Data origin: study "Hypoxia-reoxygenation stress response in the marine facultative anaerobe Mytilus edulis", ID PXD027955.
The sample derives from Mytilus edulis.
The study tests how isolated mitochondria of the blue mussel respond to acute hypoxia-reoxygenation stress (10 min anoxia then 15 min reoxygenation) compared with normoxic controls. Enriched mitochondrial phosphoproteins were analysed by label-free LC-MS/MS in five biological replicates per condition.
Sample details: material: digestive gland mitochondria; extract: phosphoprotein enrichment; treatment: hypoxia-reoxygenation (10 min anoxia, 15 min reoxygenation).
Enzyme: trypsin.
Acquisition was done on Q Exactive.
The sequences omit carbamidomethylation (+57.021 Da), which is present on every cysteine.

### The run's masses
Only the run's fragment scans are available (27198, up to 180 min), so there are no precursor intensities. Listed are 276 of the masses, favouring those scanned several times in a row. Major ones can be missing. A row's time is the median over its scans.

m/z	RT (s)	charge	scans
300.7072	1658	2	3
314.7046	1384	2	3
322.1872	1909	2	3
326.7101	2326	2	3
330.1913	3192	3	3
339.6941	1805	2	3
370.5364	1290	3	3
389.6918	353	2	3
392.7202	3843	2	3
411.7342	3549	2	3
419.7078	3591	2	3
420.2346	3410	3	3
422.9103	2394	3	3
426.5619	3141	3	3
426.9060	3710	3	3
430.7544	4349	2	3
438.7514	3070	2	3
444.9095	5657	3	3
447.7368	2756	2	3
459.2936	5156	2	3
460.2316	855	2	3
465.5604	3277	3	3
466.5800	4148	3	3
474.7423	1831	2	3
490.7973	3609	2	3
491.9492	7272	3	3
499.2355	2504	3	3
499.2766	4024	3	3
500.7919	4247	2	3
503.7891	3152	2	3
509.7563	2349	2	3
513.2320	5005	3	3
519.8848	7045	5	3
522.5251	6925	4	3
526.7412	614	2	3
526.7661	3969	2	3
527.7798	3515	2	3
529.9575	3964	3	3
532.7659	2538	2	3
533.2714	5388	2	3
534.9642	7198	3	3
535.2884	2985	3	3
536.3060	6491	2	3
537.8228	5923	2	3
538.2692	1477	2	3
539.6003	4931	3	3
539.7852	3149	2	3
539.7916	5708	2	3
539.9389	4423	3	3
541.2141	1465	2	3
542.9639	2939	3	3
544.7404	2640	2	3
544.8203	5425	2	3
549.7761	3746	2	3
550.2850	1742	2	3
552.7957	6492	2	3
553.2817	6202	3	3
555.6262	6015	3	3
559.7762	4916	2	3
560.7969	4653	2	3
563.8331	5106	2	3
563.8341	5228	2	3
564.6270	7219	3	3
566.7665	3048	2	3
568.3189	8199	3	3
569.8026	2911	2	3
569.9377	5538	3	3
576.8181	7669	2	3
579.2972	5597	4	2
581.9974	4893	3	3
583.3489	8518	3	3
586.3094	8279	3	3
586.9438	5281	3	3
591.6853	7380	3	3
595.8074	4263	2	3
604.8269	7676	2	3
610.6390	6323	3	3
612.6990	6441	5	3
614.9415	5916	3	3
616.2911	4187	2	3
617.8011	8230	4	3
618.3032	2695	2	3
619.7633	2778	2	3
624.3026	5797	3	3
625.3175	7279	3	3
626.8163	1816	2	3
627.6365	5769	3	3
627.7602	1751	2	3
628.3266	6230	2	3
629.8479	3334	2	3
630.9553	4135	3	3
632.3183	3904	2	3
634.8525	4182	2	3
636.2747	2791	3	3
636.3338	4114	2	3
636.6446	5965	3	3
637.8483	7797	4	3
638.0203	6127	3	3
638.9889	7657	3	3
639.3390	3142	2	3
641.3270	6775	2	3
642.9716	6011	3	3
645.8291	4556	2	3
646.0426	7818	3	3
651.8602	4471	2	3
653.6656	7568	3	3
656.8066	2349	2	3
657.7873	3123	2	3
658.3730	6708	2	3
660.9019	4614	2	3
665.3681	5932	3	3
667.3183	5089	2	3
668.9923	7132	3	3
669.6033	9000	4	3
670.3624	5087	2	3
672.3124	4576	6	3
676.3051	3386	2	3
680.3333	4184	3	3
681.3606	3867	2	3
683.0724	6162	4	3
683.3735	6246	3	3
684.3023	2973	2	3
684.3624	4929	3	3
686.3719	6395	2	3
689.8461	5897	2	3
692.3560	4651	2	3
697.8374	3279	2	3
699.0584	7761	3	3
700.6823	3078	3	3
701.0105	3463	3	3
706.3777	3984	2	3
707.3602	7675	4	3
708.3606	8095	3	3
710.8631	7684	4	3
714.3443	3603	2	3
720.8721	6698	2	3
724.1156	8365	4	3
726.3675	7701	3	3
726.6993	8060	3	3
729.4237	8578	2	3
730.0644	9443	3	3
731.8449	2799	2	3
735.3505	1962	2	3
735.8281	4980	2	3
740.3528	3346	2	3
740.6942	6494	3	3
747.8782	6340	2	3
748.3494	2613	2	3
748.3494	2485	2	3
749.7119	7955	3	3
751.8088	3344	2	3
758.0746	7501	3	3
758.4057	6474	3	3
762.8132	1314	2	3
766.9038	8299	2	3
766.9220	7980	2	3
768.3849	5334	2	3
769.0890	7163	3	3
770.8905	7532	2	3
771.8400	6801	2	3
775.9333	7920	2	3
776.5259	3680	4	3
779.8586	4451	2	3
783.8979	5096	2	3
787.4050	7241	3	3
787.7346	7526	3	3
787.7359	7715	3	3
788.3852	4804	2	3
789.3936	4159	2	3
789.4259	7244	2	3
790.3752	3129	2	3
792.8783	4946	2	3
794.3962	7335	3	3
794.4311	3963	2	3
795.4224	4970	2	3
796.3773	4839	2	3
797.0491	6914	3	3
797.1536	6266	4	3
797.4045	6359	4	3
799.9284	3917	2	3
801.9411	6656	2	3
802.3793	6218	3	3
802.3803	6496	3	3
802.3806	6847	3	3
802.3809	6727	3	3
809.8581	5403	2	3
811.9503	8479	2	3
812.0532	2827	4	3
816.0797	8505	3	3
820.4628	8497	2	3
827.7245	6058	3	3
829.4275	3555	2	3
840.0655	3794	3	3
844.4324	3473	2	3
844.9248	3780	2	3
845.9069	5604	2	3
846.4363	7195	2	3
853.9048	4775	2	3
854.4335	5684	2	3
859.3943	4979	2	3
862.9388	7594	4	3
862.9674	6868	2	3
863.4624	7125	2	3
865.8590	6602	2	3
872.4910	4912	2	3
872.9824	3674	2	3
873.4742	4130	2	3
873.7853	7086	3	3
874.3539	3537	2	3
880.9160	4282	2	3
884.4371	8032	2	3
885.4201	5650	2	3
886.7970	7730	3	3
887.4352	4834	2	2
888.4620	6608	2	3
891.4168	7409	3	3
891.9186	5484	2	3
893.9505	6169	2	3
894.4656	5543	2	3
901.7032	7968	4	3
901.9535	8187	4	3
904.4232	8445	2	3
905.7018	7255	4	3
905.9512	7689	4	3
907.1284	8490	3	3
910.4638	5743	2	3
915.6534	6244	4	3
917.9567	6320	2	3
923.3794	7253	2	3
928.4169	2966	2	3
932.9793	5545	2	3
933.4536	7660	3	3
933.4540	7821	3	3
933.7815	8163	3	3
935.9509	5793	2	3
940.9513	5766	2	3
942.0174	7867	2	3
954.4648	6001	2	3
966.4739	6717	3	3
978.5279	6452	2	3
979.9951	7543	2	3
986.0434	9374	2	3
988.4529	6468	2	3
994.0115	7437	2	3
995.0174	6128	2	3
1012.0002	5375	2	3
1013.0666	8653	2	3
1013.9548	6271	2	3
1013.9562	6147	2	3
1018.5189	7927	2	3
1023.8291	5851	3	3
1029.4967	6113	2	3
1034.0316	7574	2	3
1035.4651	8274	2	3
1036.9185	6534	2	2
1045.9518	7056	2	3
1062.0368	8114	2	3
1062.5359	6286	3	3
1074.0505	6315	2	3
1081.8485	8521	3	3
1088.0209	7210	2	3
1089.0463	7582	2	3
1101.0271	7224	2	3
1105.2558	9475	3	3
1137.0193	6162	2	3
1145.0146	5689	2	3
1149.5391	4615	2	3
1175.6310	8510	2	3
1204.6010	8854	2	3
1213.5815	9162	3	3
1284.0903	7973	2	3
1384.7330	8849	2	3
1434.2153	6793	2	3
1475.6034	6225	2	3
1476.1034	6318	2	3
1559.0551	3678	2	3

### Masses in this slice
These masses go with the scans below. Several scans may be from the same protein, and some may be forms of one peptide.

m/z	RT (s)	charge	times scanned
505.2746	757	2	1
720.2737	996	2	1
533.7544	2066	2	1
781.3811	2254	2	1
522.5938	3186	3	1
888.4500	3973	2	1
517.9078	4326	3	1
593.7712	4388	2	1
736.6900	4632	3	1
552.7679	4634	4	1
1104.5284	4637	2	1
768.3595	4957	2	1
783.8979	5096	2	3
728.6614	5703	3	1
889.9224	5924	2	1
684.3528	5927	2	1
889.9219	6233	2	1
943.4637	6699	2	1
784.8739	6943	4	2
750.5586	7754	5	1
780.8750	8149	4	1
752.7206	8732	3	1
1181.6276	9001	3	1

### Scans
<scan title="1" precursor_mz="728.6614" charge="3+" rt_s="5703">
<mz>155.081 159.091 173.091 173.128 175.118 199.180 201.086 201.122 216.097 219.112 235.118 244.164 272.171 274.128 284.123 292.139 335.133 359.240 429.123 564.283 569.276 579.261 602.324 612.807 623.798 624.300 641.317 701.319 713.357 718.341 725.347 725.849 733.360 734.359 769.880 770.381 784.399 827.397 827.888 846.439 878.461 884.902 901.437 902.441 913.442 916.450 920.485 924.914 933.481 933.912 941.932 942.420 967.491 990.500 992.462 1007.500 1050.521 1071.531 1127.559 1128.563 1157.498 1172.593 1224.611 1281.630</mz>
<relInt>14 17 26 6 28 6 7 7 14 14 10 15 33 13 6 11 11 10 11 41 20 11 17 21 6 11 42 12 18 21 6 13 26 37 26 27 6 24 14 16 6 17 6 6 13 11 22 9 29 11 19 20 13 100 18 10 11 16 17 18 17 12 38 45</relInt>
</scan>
Labelled peaks: int GP at 155.081, W immonium at 159.091, a2+ at 173.091, int SL-CO at 173.128, y1+ at 175.118, b2+ at 201.086, int SL at 201.122, int TN at 216.097, int PH at 235.118, b3-H2O+ at 284.123, int GPH at 292.139, y3+ at 359.240, y10++ at 564.283, y5+ at 602.324, y11++ at 612.807, y12++ at 641.317, y13-H2O++ at 725.347, y13-NH3++ at 725.849, y6+ at 733.360, y13++ at 734.359, y14++ at 769.880, y14++ iso1 at 770.381, y15++ at 827.397, y7+ at 846.439, y16++ at 884.902, y8-NH3+ at 916.450, y8+ at 933.481, y17++ at 941.932, y9+ at 990.500, y18++ at 992.462, y10+ at 1127.559, y10+ iso1 at 1128.563, y11+ at 1224.611, y12+ at 1281.630
Potential peptides:
* EATNDDAWGPHGSLMNEIAR [99%]

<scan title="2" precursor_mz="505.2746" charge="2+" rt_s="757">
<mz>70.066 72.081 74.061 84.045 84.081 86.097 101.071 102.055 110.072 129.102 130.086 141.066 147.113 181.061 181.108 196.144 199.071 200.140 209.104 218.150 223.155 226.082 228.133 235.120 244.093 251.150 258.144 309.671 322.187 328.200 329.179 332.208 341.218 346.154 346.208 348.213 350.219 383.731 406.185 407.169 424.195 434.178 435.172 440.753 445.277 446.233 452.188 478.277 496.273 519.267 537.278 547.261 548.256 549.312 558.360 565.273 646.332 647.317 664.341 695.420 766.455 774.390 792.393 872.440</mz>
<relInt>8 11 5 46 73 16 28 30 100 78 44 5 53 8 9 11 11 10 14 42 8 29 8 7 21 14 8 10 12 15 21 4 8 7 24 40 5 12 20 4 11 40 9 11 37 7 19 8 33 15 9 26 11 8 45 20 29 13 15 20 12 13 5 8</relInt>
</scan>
Labelled peaks: V immonium at 72.081, E-H2O immonium at 84.045, K-NH3 immonium at 84.081, L/I immonium at 86.097, Q immonium at 101.071, a1+ at 102.055, H immonium at 110.072, y1-H2O+ at 129.102, y1-NH3+ at 130.086, y1+ at 147.113, int AH-CO at 181.108, y2-H2O+ at 200.140, int AH at 209.104, y2+ at 218.150, int HL-CO at 223.155, b2-H2O+ at 226.082, int VQ at 228.133, b2+ at 244.093, int HL at 251.150, int AHL at 322.187, y3-H2O+ at 328.200, y3-NH3+ at 329.179, int LVQ at 341.218, y3+ at 346.208, y6++ at 348.213, int HLV at 350.219, y7++ at 383.731, a4+ at 424.195, b4-H2O+ at 434.178, y8++ at 440.753, y4+ at 445.277, b4+ at 452.188, int HLVQ at 478.277, precursor-H2O++ at 496.273, a5+ at 537.278, b5-H2O+ at 547.261, y5+ at 558.360, b5+ at 565.273, b6-H2O+ at 646.332, b6-NH3+ at 647.317, b6+ at 664.341, y6+ at 695.420, y7+ at 766.455, b7-H2O+ at 774.390, b7+ at 792.393
Potential peptides:
* ENAHLVQAK [99%]

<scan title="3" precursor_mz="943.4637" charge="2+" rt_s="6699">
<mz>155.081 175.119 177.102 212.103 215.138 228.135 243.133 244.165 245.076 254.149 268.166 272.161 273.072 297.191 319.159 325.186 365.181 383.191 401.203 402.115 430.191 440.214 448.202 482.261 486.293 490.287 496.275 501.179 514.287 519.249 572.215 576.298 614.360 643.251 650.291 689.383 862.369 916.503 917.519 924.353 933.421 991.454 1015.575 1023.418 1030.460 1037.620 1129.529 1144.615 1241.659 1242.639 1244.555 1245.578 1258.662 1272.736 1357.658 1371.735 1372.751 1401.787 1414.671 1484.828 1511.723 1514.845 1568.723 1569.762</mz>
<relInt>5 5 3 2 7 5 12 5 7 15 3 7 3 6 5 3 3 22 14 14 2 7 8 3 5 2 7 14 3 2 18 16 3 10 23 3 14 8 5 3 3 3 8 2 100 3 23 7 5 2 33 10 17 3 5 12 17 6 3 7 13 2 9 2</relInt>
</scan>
Labelled peaks: y1+ at 175.119, a2+ at 177.102, int GPG at 212.103, int IGP at 268.166, int IGPG at 325.186, int PGID at 383.191, int PGIDV at 482.261, y5+ at 519.249, y6+ at 650.291, y8+ at 862.369, y9+ at 933.421, y10+ at 1030.460, y11+ at 1129.529, y12+ at 1244.555, y13+ at 1357.658, y14+ at 1414.671, y15+ at 1511.723, y16+ at 1568.723
Potential peptides:
* GFIGPGIDVPAPDMGTGER [90%]

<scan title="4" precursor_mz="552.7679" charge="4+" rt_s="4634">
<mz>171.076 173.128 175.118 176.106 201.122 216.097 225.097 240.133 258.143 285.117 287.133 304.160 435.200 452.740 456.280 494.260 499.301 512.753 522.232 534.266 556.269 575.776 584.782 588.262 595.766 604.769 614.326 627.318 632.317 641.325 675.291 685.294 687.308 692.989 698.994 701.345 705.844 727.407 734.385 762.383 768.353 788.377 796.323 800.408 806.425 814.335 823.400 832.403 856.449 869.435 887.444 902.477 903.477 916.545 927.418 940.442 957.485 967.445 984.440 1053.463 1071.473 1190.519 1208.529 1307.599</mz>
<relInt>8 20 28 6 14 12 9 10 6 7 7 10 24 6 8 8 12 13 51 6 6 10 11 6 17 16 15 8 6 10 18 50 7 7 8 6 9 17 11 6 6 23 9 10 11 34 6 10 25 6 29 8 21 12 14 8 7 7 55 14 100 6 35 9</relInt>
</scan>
Labelled peaks: a2+ at 173.128, y1+ at 175.118, b2+ at 201.122, int SGA at 216.097, int HS at 225.097, b3-H2O+ at 240.133, b3+ at 258.143, y2-NH3+ at 287.133, y2+ at 304.160, y3+ at 435.200, int KDIV at 456.280, y4+ at 522.232, y10-H2O++ at 595.766, y10++ at 604.769, b13-H2O++ at 632.317, b13++ at 641.325, y5+ at 685.294, y19+++ at 698.994, b15++ at 762.383, y13++ at 768.353, b8+ at 788.377, y6-H2O+ at 796.323, y6+ at 814.335, y14-H2O++ at 823.400, y14++ at 832.403, y7+ at 927.418, y16++ at 940.442, y17-NH3++ at 967.445, y8+ at 984.440, y9-H2O+ at 1053.463, y9+ at 1071.473, y10-H2O+ at 1190.519, y10+ at 1208.529, y11+ at 1307.599
Potential peptides:
* ISGASEKDIVHSGLEYSMER [99%]

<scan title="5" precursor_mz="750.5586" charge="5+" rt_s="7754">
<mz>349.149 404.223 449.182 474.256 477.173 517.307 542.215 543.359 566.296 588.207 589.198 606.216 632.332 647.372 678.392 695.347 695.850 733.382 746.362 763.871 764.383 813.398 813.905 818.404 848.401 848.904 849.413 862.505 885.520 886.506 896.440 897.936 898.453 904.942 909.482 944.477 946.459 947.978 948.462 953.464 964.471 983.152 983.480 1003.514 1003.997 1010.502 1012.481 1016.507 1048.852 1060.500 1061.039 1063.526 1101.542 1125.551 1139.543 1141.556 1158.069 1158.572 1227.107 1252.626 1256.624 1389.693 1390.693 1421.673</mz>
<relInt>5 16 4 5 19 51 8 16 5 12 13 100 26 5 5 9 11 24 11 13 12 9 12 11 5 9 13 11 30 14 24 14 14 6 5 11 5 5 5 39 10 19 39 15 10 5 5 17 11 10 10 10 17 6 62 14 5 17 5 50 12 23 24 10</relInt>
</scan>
Labelled peaks: y3+ at 404.223, a4+ at 449.182, b4+ at 477.173, y4+ at 517.307, b5-CH4SO+ at 542.215, b5-H2O+ at 588.207, b5-NH3+ at 589.198, b5+ at 606.216, y5+ at 632.332, y11++ at 695.347, y11++ iso1 at 695.850, y6+ at 733.382, y12++ at 763.871, y13++ at 813.398, y13++ iso1 at 813.905, y7+ at 896.440, y15++ at 944.477, y8+ at 953.464, y25+++ at 983.152, y25+++ iso1 at 983.480, y18++ at 1101.542, y9+ at 1139.543, y19++ at 1158.069, y10+ at 1252.626, y11+ at 1389.693, y11+ iso1 at 1390.693
Potential peptides:
* M(+15.99)TNNEPVGGFFSHLGEQYVVHHLWGYTDLQTR [99%]

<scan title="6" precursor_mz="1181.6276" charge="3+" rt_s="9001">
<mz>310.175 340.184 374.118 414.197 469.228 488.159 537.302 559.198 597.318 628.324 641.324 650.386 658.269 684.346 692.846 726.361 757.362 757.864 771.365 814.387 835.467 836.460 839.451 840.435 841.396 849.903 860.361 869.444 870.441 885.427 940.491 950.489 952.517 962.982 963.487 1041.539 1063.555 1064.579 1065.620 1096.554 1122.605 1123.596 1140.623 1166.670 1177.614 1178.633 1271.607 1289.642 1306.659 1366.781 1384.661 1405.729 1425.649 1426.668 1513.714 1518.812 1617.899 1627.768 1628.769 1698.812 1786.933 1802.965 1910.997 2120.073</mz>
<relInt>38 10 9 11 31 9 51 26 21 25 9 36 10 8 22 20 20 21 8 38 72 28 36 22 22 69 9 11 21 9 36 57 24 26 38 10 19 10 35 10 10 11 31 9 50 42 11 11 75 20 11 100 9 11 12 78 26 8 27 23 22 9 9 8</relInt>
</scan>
Labelled peaks: -
Potential peptides: not identified

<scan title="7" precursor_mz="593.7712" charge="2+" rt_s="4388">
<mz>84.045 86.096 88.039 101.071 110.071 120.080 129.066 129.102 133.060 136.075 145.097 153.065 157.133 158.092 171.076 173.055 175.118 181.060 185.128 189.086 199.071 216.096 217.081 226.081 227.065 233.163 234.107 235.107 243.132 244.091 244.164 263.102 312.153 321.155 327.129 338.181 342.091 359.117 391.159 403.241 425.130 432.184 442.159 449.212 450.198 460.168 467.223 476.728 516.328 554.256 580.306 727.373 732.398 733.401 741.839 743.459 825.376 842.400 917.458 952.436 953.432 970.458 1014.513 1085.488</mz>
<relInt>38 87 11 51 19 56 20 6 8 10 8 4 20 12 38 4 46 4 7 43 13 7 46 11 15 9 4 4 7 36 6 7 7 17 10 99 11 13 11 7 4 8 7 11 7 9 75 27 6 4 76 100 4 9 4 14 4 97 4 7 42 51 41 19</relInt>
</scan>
Labelled peaks: E-H2O immonium at 84.045, L/I immonium at 86.096, D immonium at 88.039, Q immonium at 101.071, F immonium at 120.080, Y immonium at 136.075, y1-NH3+ at 158.092, y1+ at 175.118, a2+ at 189.086, b2-H2O+ at 199.071, int DQ-CO at 216.096, b2+ at 217.081, int DF-CO at 235.107, int IE at 243.132, int DQ at 244.091, int DF at 263.102, y2-NH3+ at 321.155, b3-H2O+ at 327.129, y2+ at 338.181, int DQD at 359.117, int QDF at 391.159, b4-H2O+ at 442.159, y3-H2O+ at 449.212, y3-NH3+ at 450.198, b4+ at 460.168, y3+ at 467.223, y7-H2O++ at 476.728, y4+ at 580.306, y5+ at 727.373, y6-NH3+ at 825.376, y6+ at 842.400, y7-NH3+ at 953.432, y7+ at 970.458, y8+ at 1085.488
Potential peptides:
* TDQDFIEYR [99%]

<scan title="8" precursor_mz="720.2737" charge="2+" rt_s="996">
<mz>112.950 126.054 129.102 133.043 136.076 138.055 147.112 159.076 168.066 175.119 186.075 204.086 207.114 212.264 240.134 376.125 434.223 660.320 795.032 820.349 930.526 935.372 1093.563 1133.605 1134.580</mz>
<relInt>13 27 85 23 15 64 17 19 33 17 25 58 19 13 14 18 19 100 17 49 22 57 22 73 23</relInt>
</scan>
Labelled peaks: y1-H2O+ at 129.102, C(cam) immonium at 133.043, y1+ at 147.112, b2+ at 159.076, b4+ at 376.125, y4+ at 434.223, y6+ at 660.320, y7+ at 820.349, y8+ at 935.372
Potential peptides:
* TGGCEDCPEGTEK [99%]

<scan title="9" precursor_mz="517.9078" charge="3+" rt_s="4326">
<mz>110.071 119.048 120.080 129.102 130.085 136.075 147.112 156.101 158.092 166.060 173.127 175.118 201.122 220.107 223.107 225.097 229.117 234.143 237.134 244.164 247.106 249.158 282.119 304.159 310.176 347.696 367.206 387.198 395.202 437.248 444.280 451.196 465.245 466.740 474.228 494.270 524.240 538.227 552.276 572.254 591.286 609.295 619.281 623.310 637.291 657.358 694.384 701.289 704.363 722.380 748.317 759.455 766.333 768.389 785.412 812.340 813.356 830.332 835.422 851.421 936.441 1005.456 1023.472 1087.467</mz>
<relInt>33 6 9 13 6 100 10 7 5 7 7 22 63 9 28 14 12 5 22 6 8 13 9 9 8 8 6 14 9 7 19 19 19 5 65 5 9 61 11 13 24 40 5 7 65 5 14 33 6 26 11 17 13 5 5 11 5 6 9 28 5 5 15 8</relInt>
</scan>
Labelled peaks: H immonium at 110.071, Y immonium at 136.075, y1-NH3+ at 158.092, y1+ at 175.118, a2+ at 201.122, int HS at 225.097, b2+ at 229.117, int VH at 237.134, int HSG at 282.119, y2+ at 304.159, b3-H2O+ at 310.176, y3-CH4SO+ at 387.198, int HSGL at 395.202, a4+ at 437.248, y3+ at 451.196, b4+ at 465.245, y4-CH4SO+ at 474.228, y4+ at 538.227, b5+ at 552.276, b6-H2O+ at 591.286, b6+ at 609.295, y5-CH4SO+ at 637.291, a7+ at 694.384, y5+ at 701.289, b7-H2O+ at 704.363, b7+ at 722.380, y6-CH4SO+ at 766.333, y6+ at 830.332, b8+ at 851.421, y8-CH4SO+ at 936.441, y9-CH4SO+ at 1023.472, y9+ at 1087.467
Potential peptides:
* DIVHSGLEYSM(+15.99)ER [99%]

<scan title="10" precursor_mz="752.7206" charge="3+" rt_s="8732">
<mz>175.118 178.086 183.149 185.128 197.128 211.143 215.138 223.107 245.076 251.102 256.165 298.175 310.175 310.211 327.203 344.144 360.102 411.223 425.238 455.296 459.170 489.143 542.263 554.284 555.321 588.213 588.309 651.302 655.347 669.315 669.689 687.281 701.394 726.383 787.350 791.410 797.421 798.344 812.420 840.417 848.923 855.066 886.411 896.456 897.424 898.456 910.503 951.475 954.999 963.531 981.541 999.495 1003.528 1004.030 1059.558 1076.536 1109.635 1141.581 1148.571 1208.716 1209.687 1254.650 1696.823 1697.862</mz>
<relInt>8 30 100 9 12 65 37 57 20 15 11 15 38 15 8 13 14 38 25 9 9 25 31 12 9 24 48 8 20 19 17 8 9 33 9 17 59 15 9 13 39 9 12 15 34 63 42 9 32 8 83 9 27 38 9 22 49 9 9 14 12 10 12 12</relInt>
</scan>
Labelled peaks: int PL-CO at 183.149, int AL at 185.128, int PL at 211.143, a2+ at 223.107, int DE at 245.076, b2+ at 251.102, int ALA at 256.165, int SPL at 298.175, y2+ at 310.175, int PLV at 310.211, int ALAA at 327.203, int VDE at 344.144, int DED at 360.102, y3+ at 411.223, int PLVD at 425.238, int VDED at 459.170, int DEDE at 489.143, y4+ at 542.263, int PLVDE at 554.284, y10++ at 555.321, y5+ at 655.347, y6+ at 726.383, y14++ at 791.410, y7+ at 797.421, y15-NH3++ at 840.417, y15++ at 848.923, y16++ at 898.456, y8+ at 910.503, y17++ at 954.999, y9-H2O+ at 963.531, y9+ at 981.541, y18++ at 1003.528, y18++ iso1 at 1004.030, y10+ at 1109.635, b16-NH3+ at 1697.862
Potential peptides:
* YSPLVDEDEVKALAALMTYK [99%]

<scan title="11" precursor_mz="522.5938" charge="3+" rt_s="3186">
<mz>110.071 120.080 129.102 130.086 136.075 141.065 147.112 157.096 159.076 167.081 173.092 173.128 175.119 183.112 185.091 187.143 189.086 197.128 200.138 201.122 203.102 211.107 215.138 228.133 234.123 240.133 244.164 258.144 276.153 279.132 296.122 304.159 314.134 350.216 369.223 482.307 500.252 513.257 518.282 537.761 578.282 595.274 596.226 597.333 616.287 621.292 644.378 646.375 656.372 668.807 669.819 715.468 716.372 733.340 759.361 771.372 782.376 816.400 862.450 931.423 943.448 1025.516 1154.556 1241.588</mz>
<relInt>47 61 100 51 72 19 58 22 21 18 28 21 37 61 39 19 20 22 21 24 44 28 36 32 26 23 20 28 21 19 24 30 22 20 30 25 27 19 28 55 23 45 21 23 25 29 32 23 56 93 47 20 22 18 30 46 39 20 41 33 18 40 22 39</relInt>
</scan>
Labelled peaks: y1-H2O+ at 129.102, y1-NH3+ at 130.086, Y immonium at 136.075, y1+ at 147.112, a2+ at 200.138, b2-NH3+ at 211.107, b2+ at 228.133, y2-H2O+ at 258.144, y2+ at 276.153, int PSE-H2O at 296.122, int PSE at 314.134, y8++ at 513.257, y4+ at 518.282, y10++ at 621.292, y5+ at 646.375, y11++ at 669.819, y7+ at 862.450, y8+ at 1025.516, y9+ at 1154.556, y10+ at 1241.588
Potential peptides:
* INPSEYSEKELEK [99%]

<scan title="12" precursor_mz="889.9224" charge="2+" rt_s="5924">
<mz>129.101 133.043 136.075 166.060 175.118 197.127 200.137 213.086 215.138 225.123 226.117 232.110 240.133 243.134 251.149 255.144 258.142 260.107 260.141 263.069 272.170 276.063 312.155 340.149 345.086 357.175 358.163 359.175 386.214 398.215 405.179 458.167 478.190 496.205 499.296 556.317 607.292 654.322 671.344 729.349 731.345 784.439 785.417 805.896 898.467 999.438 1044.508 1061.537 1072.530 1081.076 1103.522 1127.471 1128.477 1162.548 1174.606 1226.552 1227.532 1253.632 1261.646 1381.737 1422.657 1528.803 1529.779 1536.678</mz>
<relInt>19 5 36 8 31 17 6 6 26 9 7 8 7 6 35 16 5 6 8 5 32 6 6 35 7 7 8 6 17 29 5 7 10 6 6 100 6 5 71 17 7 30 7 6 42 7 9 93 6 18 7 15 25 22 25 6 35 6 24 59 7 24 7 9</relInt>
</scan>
Labelled peaks: C(cam) immonium at 133.043, Y immonium at 136.075, y1+ at 175.118, a2+ at 215.138, b2-H2O+ at 225.123, b2+ at 243.134, y2-NH3+ at 255.144, y2+ at 272.170, int DC at 276.063, b3-H2O+ at 340.149, b3+ at 358.163, y3+ at 386.214, y4+ at 499.296, y5+ at 556.317, y6-NH3+ at 654.322, y6+ at 671.344, y7+ at 784.439, y8+ at 898.467, y9-NH3+ at 1044.508, y9+ at 1061.537, y10+ at 1174.606, y11+ at 1261.646
Potential peptides:
* EIDCSIYNLDGINPR [99%]

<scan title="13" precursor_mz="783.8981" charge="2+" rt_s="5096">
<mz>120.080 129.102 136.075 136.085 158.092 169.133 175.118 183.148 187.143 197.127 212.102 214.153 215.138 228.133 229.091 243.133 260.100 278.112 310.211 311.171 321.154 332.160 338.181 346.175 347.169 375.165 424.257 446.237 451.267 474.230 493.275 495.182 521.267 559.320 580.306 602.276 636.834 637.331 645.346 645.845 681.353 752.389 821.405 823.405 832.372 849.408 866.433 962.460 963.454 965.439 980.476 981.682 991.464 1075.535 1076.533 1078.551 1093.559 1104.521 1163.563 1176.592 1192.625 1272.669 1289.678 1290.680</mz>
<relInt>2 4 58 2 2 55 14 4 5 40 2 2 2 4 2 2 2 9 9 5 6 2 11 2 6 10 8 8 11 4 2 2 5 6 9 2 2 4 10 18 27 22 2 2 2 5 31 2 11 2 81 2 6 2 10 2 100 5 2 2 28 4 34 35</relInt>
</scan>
Labelled peaks: Y immonium at 136.075, y1-NH3+ at 158.092, int PV-CO at 169.133, y1+ at 175.118, int PV at 197.127, int EI-CO at 215.138, int LN at 228.133, int NN at 229.091, int EI at 243.133, b3-H2O+ at 260.100, b3+ at 278.112, int PVL at 310.211, y2-NH3+ at 321.154, y2+ at 338.181, a4+ at 347.169, b4+ at 375.165, int PVLN at 424.257, a5+ at 446.237, y3+ at 451.267, b5+ at 474.230, y4+ at 580.306, y11-NH3++ at 636.834, y11++ at 645.346, y5+ at 681.353, y6+ at 752.389, y7-NH3+ at 849.408, y7+ at 866.433, y8-H2O+ at 962.460, y8-NH3+ at 963.454, y8+ at 980.476, y9-NH3+ at 1076.533, y9+ at 1093.559, y10+ at 1192.625, y11+ at 1289.678, y11+ iso1 at 1290.680
Potential peptides:
* GGYPVLNNATEIYR [99%]

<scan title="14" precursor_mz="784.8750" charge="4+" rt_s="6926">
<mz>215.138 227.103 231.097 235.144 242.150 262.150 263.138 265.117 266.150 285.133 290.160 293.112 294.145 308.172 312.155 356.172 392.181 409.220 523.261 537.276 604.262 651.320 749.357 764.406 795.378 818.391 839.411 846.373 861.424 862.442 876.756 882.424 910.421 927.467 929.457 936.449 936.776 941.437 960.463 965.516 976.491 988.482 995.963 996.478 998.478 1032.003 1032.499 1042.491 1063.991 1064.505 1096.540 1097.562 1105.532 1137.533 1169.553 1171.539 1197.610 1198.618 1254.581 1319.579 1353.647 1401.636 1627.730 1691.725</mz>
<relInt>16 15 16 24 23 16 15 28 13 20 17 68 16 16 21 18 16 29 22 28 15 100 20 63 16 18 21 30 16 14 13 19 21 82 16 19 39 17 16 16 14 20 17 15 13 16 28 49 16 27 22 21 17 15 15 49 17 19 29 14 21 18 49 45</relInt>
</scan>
Labelled peaks: b2+ at 231.097, y2+ at 262.150, int HAV at 308.172, b3-H2O+ at 312.155, int FHA at 356.172, int VYE at 392.181, y3+ at 409.220, y4+ at 537.276, b5-H2O+ at 604.262, y5+ at 651.320, y6+ at 764.406, y13++ at 846.373, y14++ at 910.421, y7+ at 927.467, y22+++ at 936.449, y22+++ iso1 at 936.776, y17-CH4SO++ at 1032.003, y17-CH4SO++ iso1 at 1032.499, y8+ at 1042.491, y17++ at 1063.991, y18-CH4SO++ at 1105.532, y18++ at 1137.533, y9+ at 1171.539, y10-CH4SO+ at 1254.581, y11-CH4SO+ at 1401.636, y13-CH4SO+ at 1627.730, y13+ at 1691.725
Potential peptides:
* ETVYEIQFHAVKPEFM(+15.99)EDYLNQFSR [99%]

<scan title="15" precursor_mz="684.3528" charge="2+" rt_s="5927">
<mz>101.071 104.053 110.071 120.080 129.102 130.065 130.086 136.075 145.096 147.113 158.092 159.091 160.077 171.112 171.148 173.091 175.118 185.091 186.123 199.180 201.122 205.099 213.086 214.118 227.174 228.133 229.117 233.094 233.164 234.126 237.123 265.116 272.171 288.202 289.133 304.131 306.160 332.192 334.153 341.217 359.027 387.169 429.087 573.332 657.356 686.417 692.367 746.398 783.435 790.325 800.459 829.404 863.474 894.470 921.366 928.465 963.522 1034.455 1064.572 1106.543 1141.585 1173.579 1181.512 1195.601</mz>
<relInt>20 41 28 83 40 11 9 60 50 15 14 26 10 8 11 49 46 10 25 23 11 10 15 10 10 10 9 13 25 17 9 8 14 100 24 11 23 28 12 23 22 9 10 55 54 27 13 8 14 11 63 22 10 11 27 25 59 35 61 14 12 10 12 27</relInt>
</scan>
Labelled peaks: M immonium at 104.053, Y immonium at 136.075, a2+ at 145.096, y1-NH3+ at 158.092, int LG at 171.112, b2+ at 173.091, y1+ at 175.118, int LD-CO at 201.122, int MT-CO at 205.099, int NL at 228.133, int LD at 229.117, int MT at 233.094, int TY-CO at 237.123, int TY at 265.116, y2+ at 288.202, b3+ at 304.131, b4-H2O+ at 387.169, y5+ at 573.332, y6+ at 686.417, y7-NH3+ at 783.435, y7+ at 800.459, y8+ at 963.522, y9+ at 1064.572, y10+ at 1195.601
Potential peptides:
* TAMTYNLGLDLR [99%]

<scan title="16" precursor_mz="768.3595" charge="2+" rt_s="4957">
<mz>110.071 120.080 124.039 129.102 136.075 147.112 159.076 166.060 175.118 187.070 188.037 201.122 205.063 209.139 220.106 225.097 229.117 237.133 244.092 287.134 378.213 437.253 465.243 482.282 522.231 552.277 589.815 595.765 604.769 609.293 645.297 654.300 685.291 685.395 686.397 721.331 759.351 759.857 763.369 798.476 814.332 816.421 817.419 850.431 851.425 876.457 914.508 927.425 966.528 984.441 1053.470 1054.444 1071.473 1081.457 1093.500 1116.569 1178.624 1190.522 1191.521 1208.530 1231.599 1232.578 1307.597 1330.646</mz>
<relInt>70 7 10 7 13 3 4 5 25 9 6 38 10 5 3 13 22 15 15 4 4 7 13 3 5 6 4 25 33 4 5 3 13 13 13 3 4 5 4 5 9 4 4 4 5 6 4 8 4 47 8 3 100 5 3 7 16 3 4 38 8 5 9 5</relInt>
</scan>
Compared with scan 9, this peptide measures about 16.00 Da lighter. Recurring here: that scan's b2+, b4+, b5+, b6+, b8+ and y1+. Shifted by that mass: scan 9's y4+ to 522.231, y5+ to 685.291, y6+ to 814.332, y9+ to 1071.473.
Labelled peaks: H immonium at 110.071, Y immonium at 136.075, y1+ at 175.118, a2+ at 201.122, int VH-CO at 209.139, int HS at 225.097, b2+ at 229.117, int VH at 237.133, y2-NH3+ at 287.134, b4+ at 465.243, y4+ at 522.231, b5+ at 552.277, y10-H2O++ at 595.765, y10++ at 604.769, b6+ at 609.293, y11-H2O++ at 645.297, y11++ at 654.300, y5+ at 685.291, precursor-H2O++ at 759.351, precursor-H2O++ iso1 at 759.857, y6+ at 814.332, b8+ at 851.425, y7+ at 927.425, y8+ at 984.441, y9-H2O+ at 1053.470, y9-NH3+ at 1054.444, y9+ at 1071.473, y10-H2O+ at 1190.522, y10-H2O+ iso1 at 1191.521, y10+ at 1208.530, y11+ at 1307.597
Potential peptides:
* DIVHSGLEYSMER [99%]

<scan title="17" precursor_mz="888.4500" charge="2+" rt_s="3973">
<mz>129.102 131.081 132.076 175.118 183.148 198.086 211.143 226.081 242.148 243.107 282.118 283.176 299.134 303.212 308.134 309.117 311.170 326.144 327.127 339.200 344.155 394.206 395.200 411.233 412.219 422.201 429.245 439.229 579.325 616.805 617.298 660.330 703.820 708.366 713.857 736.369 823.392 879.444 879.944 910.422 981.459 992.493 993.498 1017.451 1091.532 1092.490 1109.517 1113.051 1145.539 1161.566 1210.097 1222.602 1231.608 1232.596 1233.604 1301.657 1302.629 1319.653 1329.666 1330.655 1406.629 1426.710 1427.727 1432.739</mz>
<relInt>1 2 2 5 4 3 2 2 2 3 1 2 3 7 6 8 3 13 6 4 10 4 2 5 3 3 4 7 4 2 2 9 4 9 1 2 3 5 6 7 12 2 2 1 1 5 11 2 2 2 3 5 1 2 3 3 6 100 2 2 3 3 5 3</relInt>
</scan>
Labelled peaks: y1+ at 175.118, int IP-CO at 183.148, int IP at 211.143, b3-NH3+ at 226.081, int IQ at 242.148, b3+ at 243.107, y2+ at 303.212, b4-H2O+ at 326.144, b4-NH3+ at 327.127, int PIQ at 339.200, b4+ at 344.155, b5-H2O+ at 439.229, y4+ at 579.325, y11++ at 660.330, y5+ at 708.366, y6+ at 823.392, precursor-H2O++ at 879.444, precursor-H2O++ iso1 at 879.944, y7+ at 910.422, y8+ at 981.459, y9-NH3+ at 1092.490, y9+ at 1109.517, y10+ at 1222.602, y11-NH3+ at 1302.629, y11+ at 1319.653, y12+ at 1432.739
Potential peptides:
* QGGTIPIQASDEFEKR [99%]

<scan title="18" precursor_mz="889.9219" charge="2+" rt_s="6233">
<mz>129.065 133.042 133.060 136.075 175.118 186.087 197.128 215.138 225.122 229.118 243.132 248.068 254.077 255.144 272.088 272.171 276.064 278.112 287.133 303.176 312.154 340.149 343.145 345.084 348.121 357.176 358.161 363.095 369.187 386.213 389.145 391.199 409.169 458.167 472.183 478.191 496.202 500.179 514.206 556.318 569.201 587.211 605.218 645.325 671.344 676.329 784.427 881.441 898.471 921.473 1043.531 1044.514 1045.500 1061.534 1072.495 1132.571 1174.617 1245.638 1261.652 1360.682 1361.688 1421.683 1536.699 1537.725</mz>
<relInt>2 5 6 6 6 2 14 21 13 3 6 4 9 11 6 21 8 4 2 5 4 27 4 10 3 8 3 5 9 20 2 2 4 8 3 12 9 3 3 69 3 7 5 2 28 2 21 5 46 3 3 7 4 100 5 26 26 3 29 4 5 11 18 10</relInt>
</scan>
Same precursor as scan 12, but 5 min later. The peaks in common include scan 12's y3+, y5+, y6+, y7+, y8+, y9+, y10+ and y11+.
Labelled peaks: C(cam) immonium at 133.042, Y immonium at 136.075, y1+ at 175.118, a2+ at 215.138, b2-H2O+ at 225.122, int ID at 229.118, b2+ at 243.132, int CS at 248.068, y2-NH3+ at 255.144, y2+ at 272.171, int DC at 276.064, int YN at 278.112, b3-H2O+ at 340.149, int DCS-H2O at 345.084, b3+ at 358.161, int DCS at 363.095, y3-NH3+ at 369.187, y3+ at 386.213, int IDC at 389.145, int IYN at 391.199, b4-H2O+ at 500.179, y5+ at 556.318, b5-H2O+ at 587.211, b5+ at 605.218, y6+ at 671.344, y7+ at 784.427, y8-NH3+ at 881.441, y8+ at 898.471, y9-H2O+ at 1043.531, y9-NH3+ at 1044.514, y9+ at 1061.534, y10+ at 1174.617, y11+ at 1261.652, y12+ at 1421.683, y13+ at 1536.699
Potential peptides:
* EIDCSIYNLDGINPR [99%]

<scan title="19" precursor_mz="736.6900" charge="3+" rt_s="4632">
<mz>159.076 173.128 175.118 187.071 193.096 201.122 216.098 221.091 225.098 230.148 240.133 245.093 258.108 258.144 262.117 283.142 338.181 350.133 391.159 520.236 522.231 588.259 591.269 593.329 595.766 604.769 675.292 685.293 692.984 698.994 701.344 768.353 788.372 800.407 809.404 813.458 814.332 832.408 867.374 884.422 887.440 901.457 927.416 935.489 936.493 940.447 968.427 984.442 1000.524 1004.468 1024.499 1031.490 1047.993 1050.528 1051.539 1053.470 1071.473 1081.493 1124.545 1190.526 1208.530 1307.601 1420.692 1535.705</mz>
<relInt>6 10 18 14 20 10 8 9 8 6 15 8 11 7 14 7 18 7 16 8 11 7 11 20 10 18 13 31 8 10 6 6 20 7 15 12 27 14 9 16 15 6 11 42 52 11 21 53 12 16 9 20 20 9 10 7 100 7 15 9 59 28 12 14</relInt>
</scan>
Same neutral mass as scan 4, in a different charge state and at about the same time. Shared peaks include scan 4's y9+, y10+, y10++, y11+, y13++, y14++, y16++ and y19+++.
Labelled peaks: int AS at 159.076, a2+ at 173.128, y1+ at 175.118, b2+ at 201.122, int SGA at 216.098, int HS at 225.098, a3+ at 230.148, b3-H2O+ at 240.133, b3+ at 258.144, y4+ at 522.231, y10-H2O++ at 595.766, y10++ at 604.769, y5+ at 685.293, y19+++ at 698.994, y13++ at 768.353, b8+ at 788.372, y6+ at 814.332, y14++ at 832.408, b9-NH3+ at 884.422, b17++ at 887.440, b9+ at 901.457, y7+ at 927.416, y16++ at 940.447, y8+ at 984.442, b10+ at 1000.524, y18++ at 1004.468, y19++ at 1047.993, y9-H2O+ at 1053.470, y9+ at 1071.473, y10-H2O+ at 1190.526, y10+ at 1208.530, y11+ at 1307.601, y12+ at 1420.692, y13+ at 1535.705
Potential peptides:
* ISGASEKDIVHSGLEYSMER [99%]

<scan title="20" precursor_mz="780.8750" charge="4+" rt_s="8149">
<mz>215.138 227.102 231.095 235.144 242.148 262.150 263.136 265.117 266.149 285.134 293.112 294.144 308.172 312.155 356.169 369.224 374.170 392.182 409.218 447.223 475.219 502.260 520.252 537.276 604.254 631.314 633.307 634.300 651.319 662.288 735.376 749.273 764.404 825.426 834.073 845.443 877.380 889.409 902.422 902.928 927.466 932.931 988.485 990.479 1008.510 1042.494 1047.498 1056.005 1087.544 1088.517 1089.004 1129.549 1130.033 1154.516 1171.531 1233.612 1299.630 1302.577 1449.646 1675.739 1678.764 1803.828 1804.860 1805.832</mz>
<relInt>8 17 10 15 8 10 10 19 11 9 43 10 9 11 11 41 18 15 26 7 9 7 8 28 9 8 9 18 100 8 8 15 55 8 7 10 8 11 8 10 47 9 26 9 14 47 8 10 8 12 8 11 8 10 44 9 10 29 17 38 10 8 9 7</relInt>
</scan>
Compared with scan 14, this peptide measures about 16.00 Da lighter. Shared peaks include scan 14's y2+, y3+, y4+, y5+, y6+, y7+, y8+ and y9+. Moved by the same mass, divided by the ion's charge: that scan's y13+ to 1675.739, y14++ to 902.422, y17++ to 1056.005.
Labelled peaks: int PE at 227.102, b2+ at 231.095, int VY-CO at 235.144, int IQ at 242.148, y2+ at 262.150, int VY at 263.136, int YE-CO at 265.117, int FH at 285.134, int YE at 293.112, int HAV at 308.172, b3-H2O+ at 312.155, int FHA at 356.169, int PEF at 374.170, int VYE at 392.182, y3+ at 409.218, b4-H2O+ at 475.219, y4-NH3+ at 520.252, y4+ at 537.276, b5-H2O+ at 604.254, y5-H2O+ at 633.307, y5+ at 651.319, y6+ at 764.404, y14++ at 902.422, y14++ iso1 at 902.928, y7+ at 927.466, y8+ at 1042.494, y17-NH3++ at 1047.498, y17++ at 1056.005, b18-NH3++ at 1089.004, y9-NH3+ at 1154.516, y9+ at 1171.531, b11-H2O+ at 1299.630, y10+ at 1302.577, y11+ at 1449.646, y13+ at 1675.739, y14+ at 1803.828
Potential peptides:
* ETVYEIQFHAVKPEFMEDYLNQFSR [99%]

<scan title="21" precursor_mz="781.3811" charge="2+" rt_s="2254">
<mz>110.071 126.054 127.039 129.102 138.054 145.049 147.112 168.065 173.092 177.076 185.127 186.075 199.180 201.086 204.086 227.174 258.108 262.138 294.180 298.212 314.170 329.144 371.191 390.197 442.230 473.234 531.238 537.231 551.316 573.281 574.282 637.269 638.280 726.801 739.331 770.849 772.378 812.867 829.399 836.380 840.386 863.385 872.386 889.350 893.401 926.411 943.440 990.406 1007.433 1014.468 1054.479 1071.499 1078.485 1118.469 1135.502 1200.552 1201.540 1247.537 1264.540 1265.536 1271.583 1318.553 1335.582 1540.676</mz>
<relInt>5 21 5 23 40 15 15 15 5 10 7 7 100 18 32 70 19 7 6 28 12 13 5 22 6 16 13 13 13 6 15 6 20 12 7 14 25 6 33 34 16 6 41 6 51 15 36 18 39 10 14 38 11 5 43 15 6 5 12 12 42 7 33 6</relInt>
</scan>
Labelled peaks: y1-H2O+ at 129.102, y1+ at 147.112, int AE-CO at 173.092, int IA at 185.127, a2+ at 199.180, int AE at 201.086, b2+ at 227.174, int AEG at 258.108, y2+ at 262.138, b3+ at 298.212, int IAE at 314.170, int AEGA at 329.144, int IAEG at 371.191, y4+ at 390.197, y5-CH4SO+ at 473.234, y5+ at 537.231, y6-CH4SO+ at 574.282, y6+ at 638.280, y7+ at 739.331, precursor-H2O++ at 772.378, y9-CH4SO+ at 829.399, y8+ at 836.380, y9+ at 893.401, y10-CH4SO+ at 943.440, y10-NH3+ at 990.406, y10+ at 1007.433, y12-CH4SO+ at 1071.499, y11+ at 1078.485, y12-NH3+ at 1118.469, y12+ at 1135.502, y13-CH4SO+ at 1200.552, y13+ at 1264.540, y13+ iso1 at 1265.536, y14-CH4SO+ at 1271.583, y14-NH3+ at 1318.553, y14+ at 1335.582
Potential peptides:
* IIAEGANGPTTM(+15.99)GADK [99%]

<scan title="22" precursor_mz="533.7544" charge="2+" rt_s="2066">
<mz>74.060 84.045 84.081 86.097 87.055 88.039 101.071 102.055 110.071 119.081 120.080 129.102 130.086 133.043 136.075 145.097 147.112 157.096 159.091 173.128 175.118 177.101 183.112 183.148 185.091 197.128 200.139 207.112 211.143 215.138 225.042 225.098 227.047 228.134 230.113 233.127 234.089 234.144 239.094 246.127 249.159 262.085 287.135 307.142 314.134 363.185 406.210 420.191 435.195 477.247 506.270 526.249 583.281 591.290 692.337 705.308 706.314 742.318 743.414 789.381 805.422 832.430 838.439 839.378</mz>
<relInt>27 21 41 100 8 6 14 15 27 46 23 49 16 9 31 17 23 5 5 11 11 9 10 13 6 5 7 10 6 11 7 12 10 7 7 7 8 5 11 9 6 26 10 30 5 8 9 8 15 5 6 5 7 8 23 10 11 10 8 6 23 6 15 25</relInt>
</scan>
Relative to scan 11, this peptide measures about 499.27 Da lighter. Shared peaks include that scan's b2+ and y1+. Shifted by that mass, divided by the ion's charge: that scan's y7+ to 363.185 (y3+ here), y8+ to 526.249 (y4+ here), y10+ to 742.318 (y6+ here), y11++ to 420.191 (y7++ here).
Labelled peaks: E-H2O immonium at 84.045, K-NH3 immonium at 84.081, L/I immonium at 86.097, N immonium at 87.055, E immonium at 102.055, y1-H2O+ at 129.102, y1-NH3+ at 130.086, Y immonium at 136.075, y1+ at 147.112, a2+ at 200.139, b2+ at 228.134, int PSE at 314.134, y3+ at 363.185, y7++ at 420.191, y4+ at 526.249, y6+ at 742.318, y7+ at 839.378
Potential peptides:
* INPSEYSEK [98%]

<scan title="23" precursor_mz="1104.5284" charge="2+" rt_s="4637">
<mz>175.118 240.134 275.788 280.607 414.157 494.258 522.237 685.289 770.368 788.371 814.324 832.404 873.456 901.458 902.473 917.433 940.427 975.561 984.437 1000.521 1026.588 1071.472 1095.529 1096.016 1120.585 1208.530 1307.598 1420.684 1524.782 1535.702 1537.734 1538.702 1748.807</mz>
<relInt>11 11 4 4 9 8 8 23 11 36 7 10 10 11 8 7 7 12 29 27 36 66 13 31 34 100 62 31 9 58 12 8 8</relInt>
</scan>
Same neutral mass as scan 4, at another charge and at about the same time. Recurring here: scan 4's y4+, y5+, y6+, y8+, y9+, y10+, y11+ and y14++.
Labelled peaks: y1+ at 175.118, b3-H2O+ at 240.134, y4+ at 522.237, y5+ at 685.289, b8-H2O+ at 770.368, b8+ at 788.371, y6+ at 814.324, y14++ at 832.404, b9+ at 901.458, y8+ at 984.437, b10+ at 1000.521, y9+ at 1071.472, precursor-H2O++ at 1095.529, precursor-NH3++ at 1096.016, y10+ at 1208.530, y11+ at 1307.598, y12+ at 1420.684, y13+ at 1535.702
Potential peptides:
* ISGASEKDIVHSGLEYSMER [99%]

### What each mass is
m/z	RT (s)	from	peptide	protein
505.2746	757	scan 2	ENAHLVQAK	glutamate dehydrogenase [NAD(P)(+)] (A0A8S3SAR2)
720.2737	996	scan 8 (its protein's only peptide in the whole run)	TGGCEDCPEGTEK	Uncharacterized protein (A0A8S3TL28) (rests on one peptide)
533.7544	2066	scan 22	INPSEYSEK	glutamate dehydrogenase [NAD(P)(+)] (A0A8S3SAR2)
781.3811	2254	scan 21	IIAEGANGPTTM(+15.99)GADK	glutamate dehydrogenase [NAD(P)(+)] (A0A8S3SAR2)
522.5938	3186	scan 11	INPSEYSEKELEK	glutamate dehydrogenase [NAD(P)(+)] (A0A8S3SAR2)
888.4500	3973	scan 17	QGGTIPIQASDEFEKR	glutamate dehydrogenase [NAD(P)(+)] (A0A8S3SAR2)
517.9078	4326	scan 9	DIVHSGLEYSM(+15.99)ER	glutamate dehydrogenase [NAD(P)(+)] (A0A8S3SAR2)
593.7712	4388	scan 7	TDQDFIEYR	Protein NipSnap homolog 1,Protein NipSnap homolog 2,Protein NipSnap (A0A8S3R5M2)
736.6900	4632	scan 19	ISGASEKDIVHSGLEYSMER	glutamate dehydrogenase [NAD(P)(+)] (A0A8S3SAR2)
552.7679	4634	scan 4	ISGASEKDIVHSGLEYSMER	glutamate dehydrogenase [NAD(P)(+)] (A0A8S3SAR2)
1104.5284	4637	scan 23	ISGASEKDIVHSGLEYSMER	glutamate dehydrogenase [NAD(P)(+)] (A0A8S3SAR2)
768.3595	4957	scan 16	DIVHSGLEYSMER	glutamate dehydrogenase [NAD(P)(+)] (A0A8S3SAR2)
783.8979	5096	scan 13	GGYPVLNNATEIYR	Protein NipSnap homolog 1,Protein NipSnap homolog 2,Protein NipSnap (A0A8S3R5M2)
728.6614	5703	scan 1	EATNDDAWGPHGSLMNEIAR	Epsin-1,ENTH domain-containing protein C794.11c,Epsin,ENTH domain-containing protein 1,Epsin-2,Epsin-3,Clathrin interactor 1 (A0A8S3SKC7)
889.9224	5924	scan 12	EIDCSIYNLDGINPR	glutamate dehydrogenase [NAD(P)(+)] (A0A8S3SAR2)
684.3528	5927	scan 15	TAMTYNLGLDLR	glutamate dehydrogenase [NAD(P)(+)] (A0A8S3SAR2)
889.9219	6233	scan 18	EIDCSIYNLDGINPR	glutamate dehydrogenase [NAD(P)(+)] (A0A8S3SAR2)
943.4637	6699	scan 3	GFIGPGIDVPAPDMGTGER	glutamate dehydrogenase [NAD(P)(+)] (A0A8S3SAR2)
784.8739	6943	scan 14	ETVYEIQFHAVKPEFM(+15.99)EDYLNQFSR	Protein NipSnap homolog 1,Protein NipSnap homolog 2,Protein NipSnap (A0A8S3R5M2)
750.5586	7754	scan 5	M(+15.99)TNNEPVGGFFSHLGEQYVVHHLWGYTDLQTR	a variant or close relative of Protein NipSnap homolog 1,Protein NipSnap homolog 2,Protein NipSnap (A0A8S3R5M2)
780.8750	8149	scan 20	ETVYEIQFHAVKPEFMEDYLNQFSR	Protein NipSnap homolog 1,Protein NipSnap homolog 2,Protein NipSnap (A0A8S3R5M2)
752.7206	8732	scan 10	YSPLVDEDEVKALAALMTYK	glutamate dehydrogenase [NAD(P)(+)] (A0A8S3SAR2)
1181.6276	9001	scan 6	unknown	-

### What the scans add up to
- Scans 2, 3, 4, 9, 10, 11, 12, 15, 16, 17, 18, 19, 21, 22 and 23: 11 peptides of glutamate dehydrogenase [NAD(P)(+)] (MEDL_31120, A0A8S3SAR2). These scans cover residues 128-147, 164-176, 189-207, 330-344, 389-413, 479-514 and 522-533 of its 556 residues.
- Scans 5, 7, 13, 14 and 20: 4 peptides of Protein NipSnap homolog 1,Protein NipSnap homolog 2,Protein NipSnap (MEDL_18451, A0A8S3R5M2) or of its close relatives.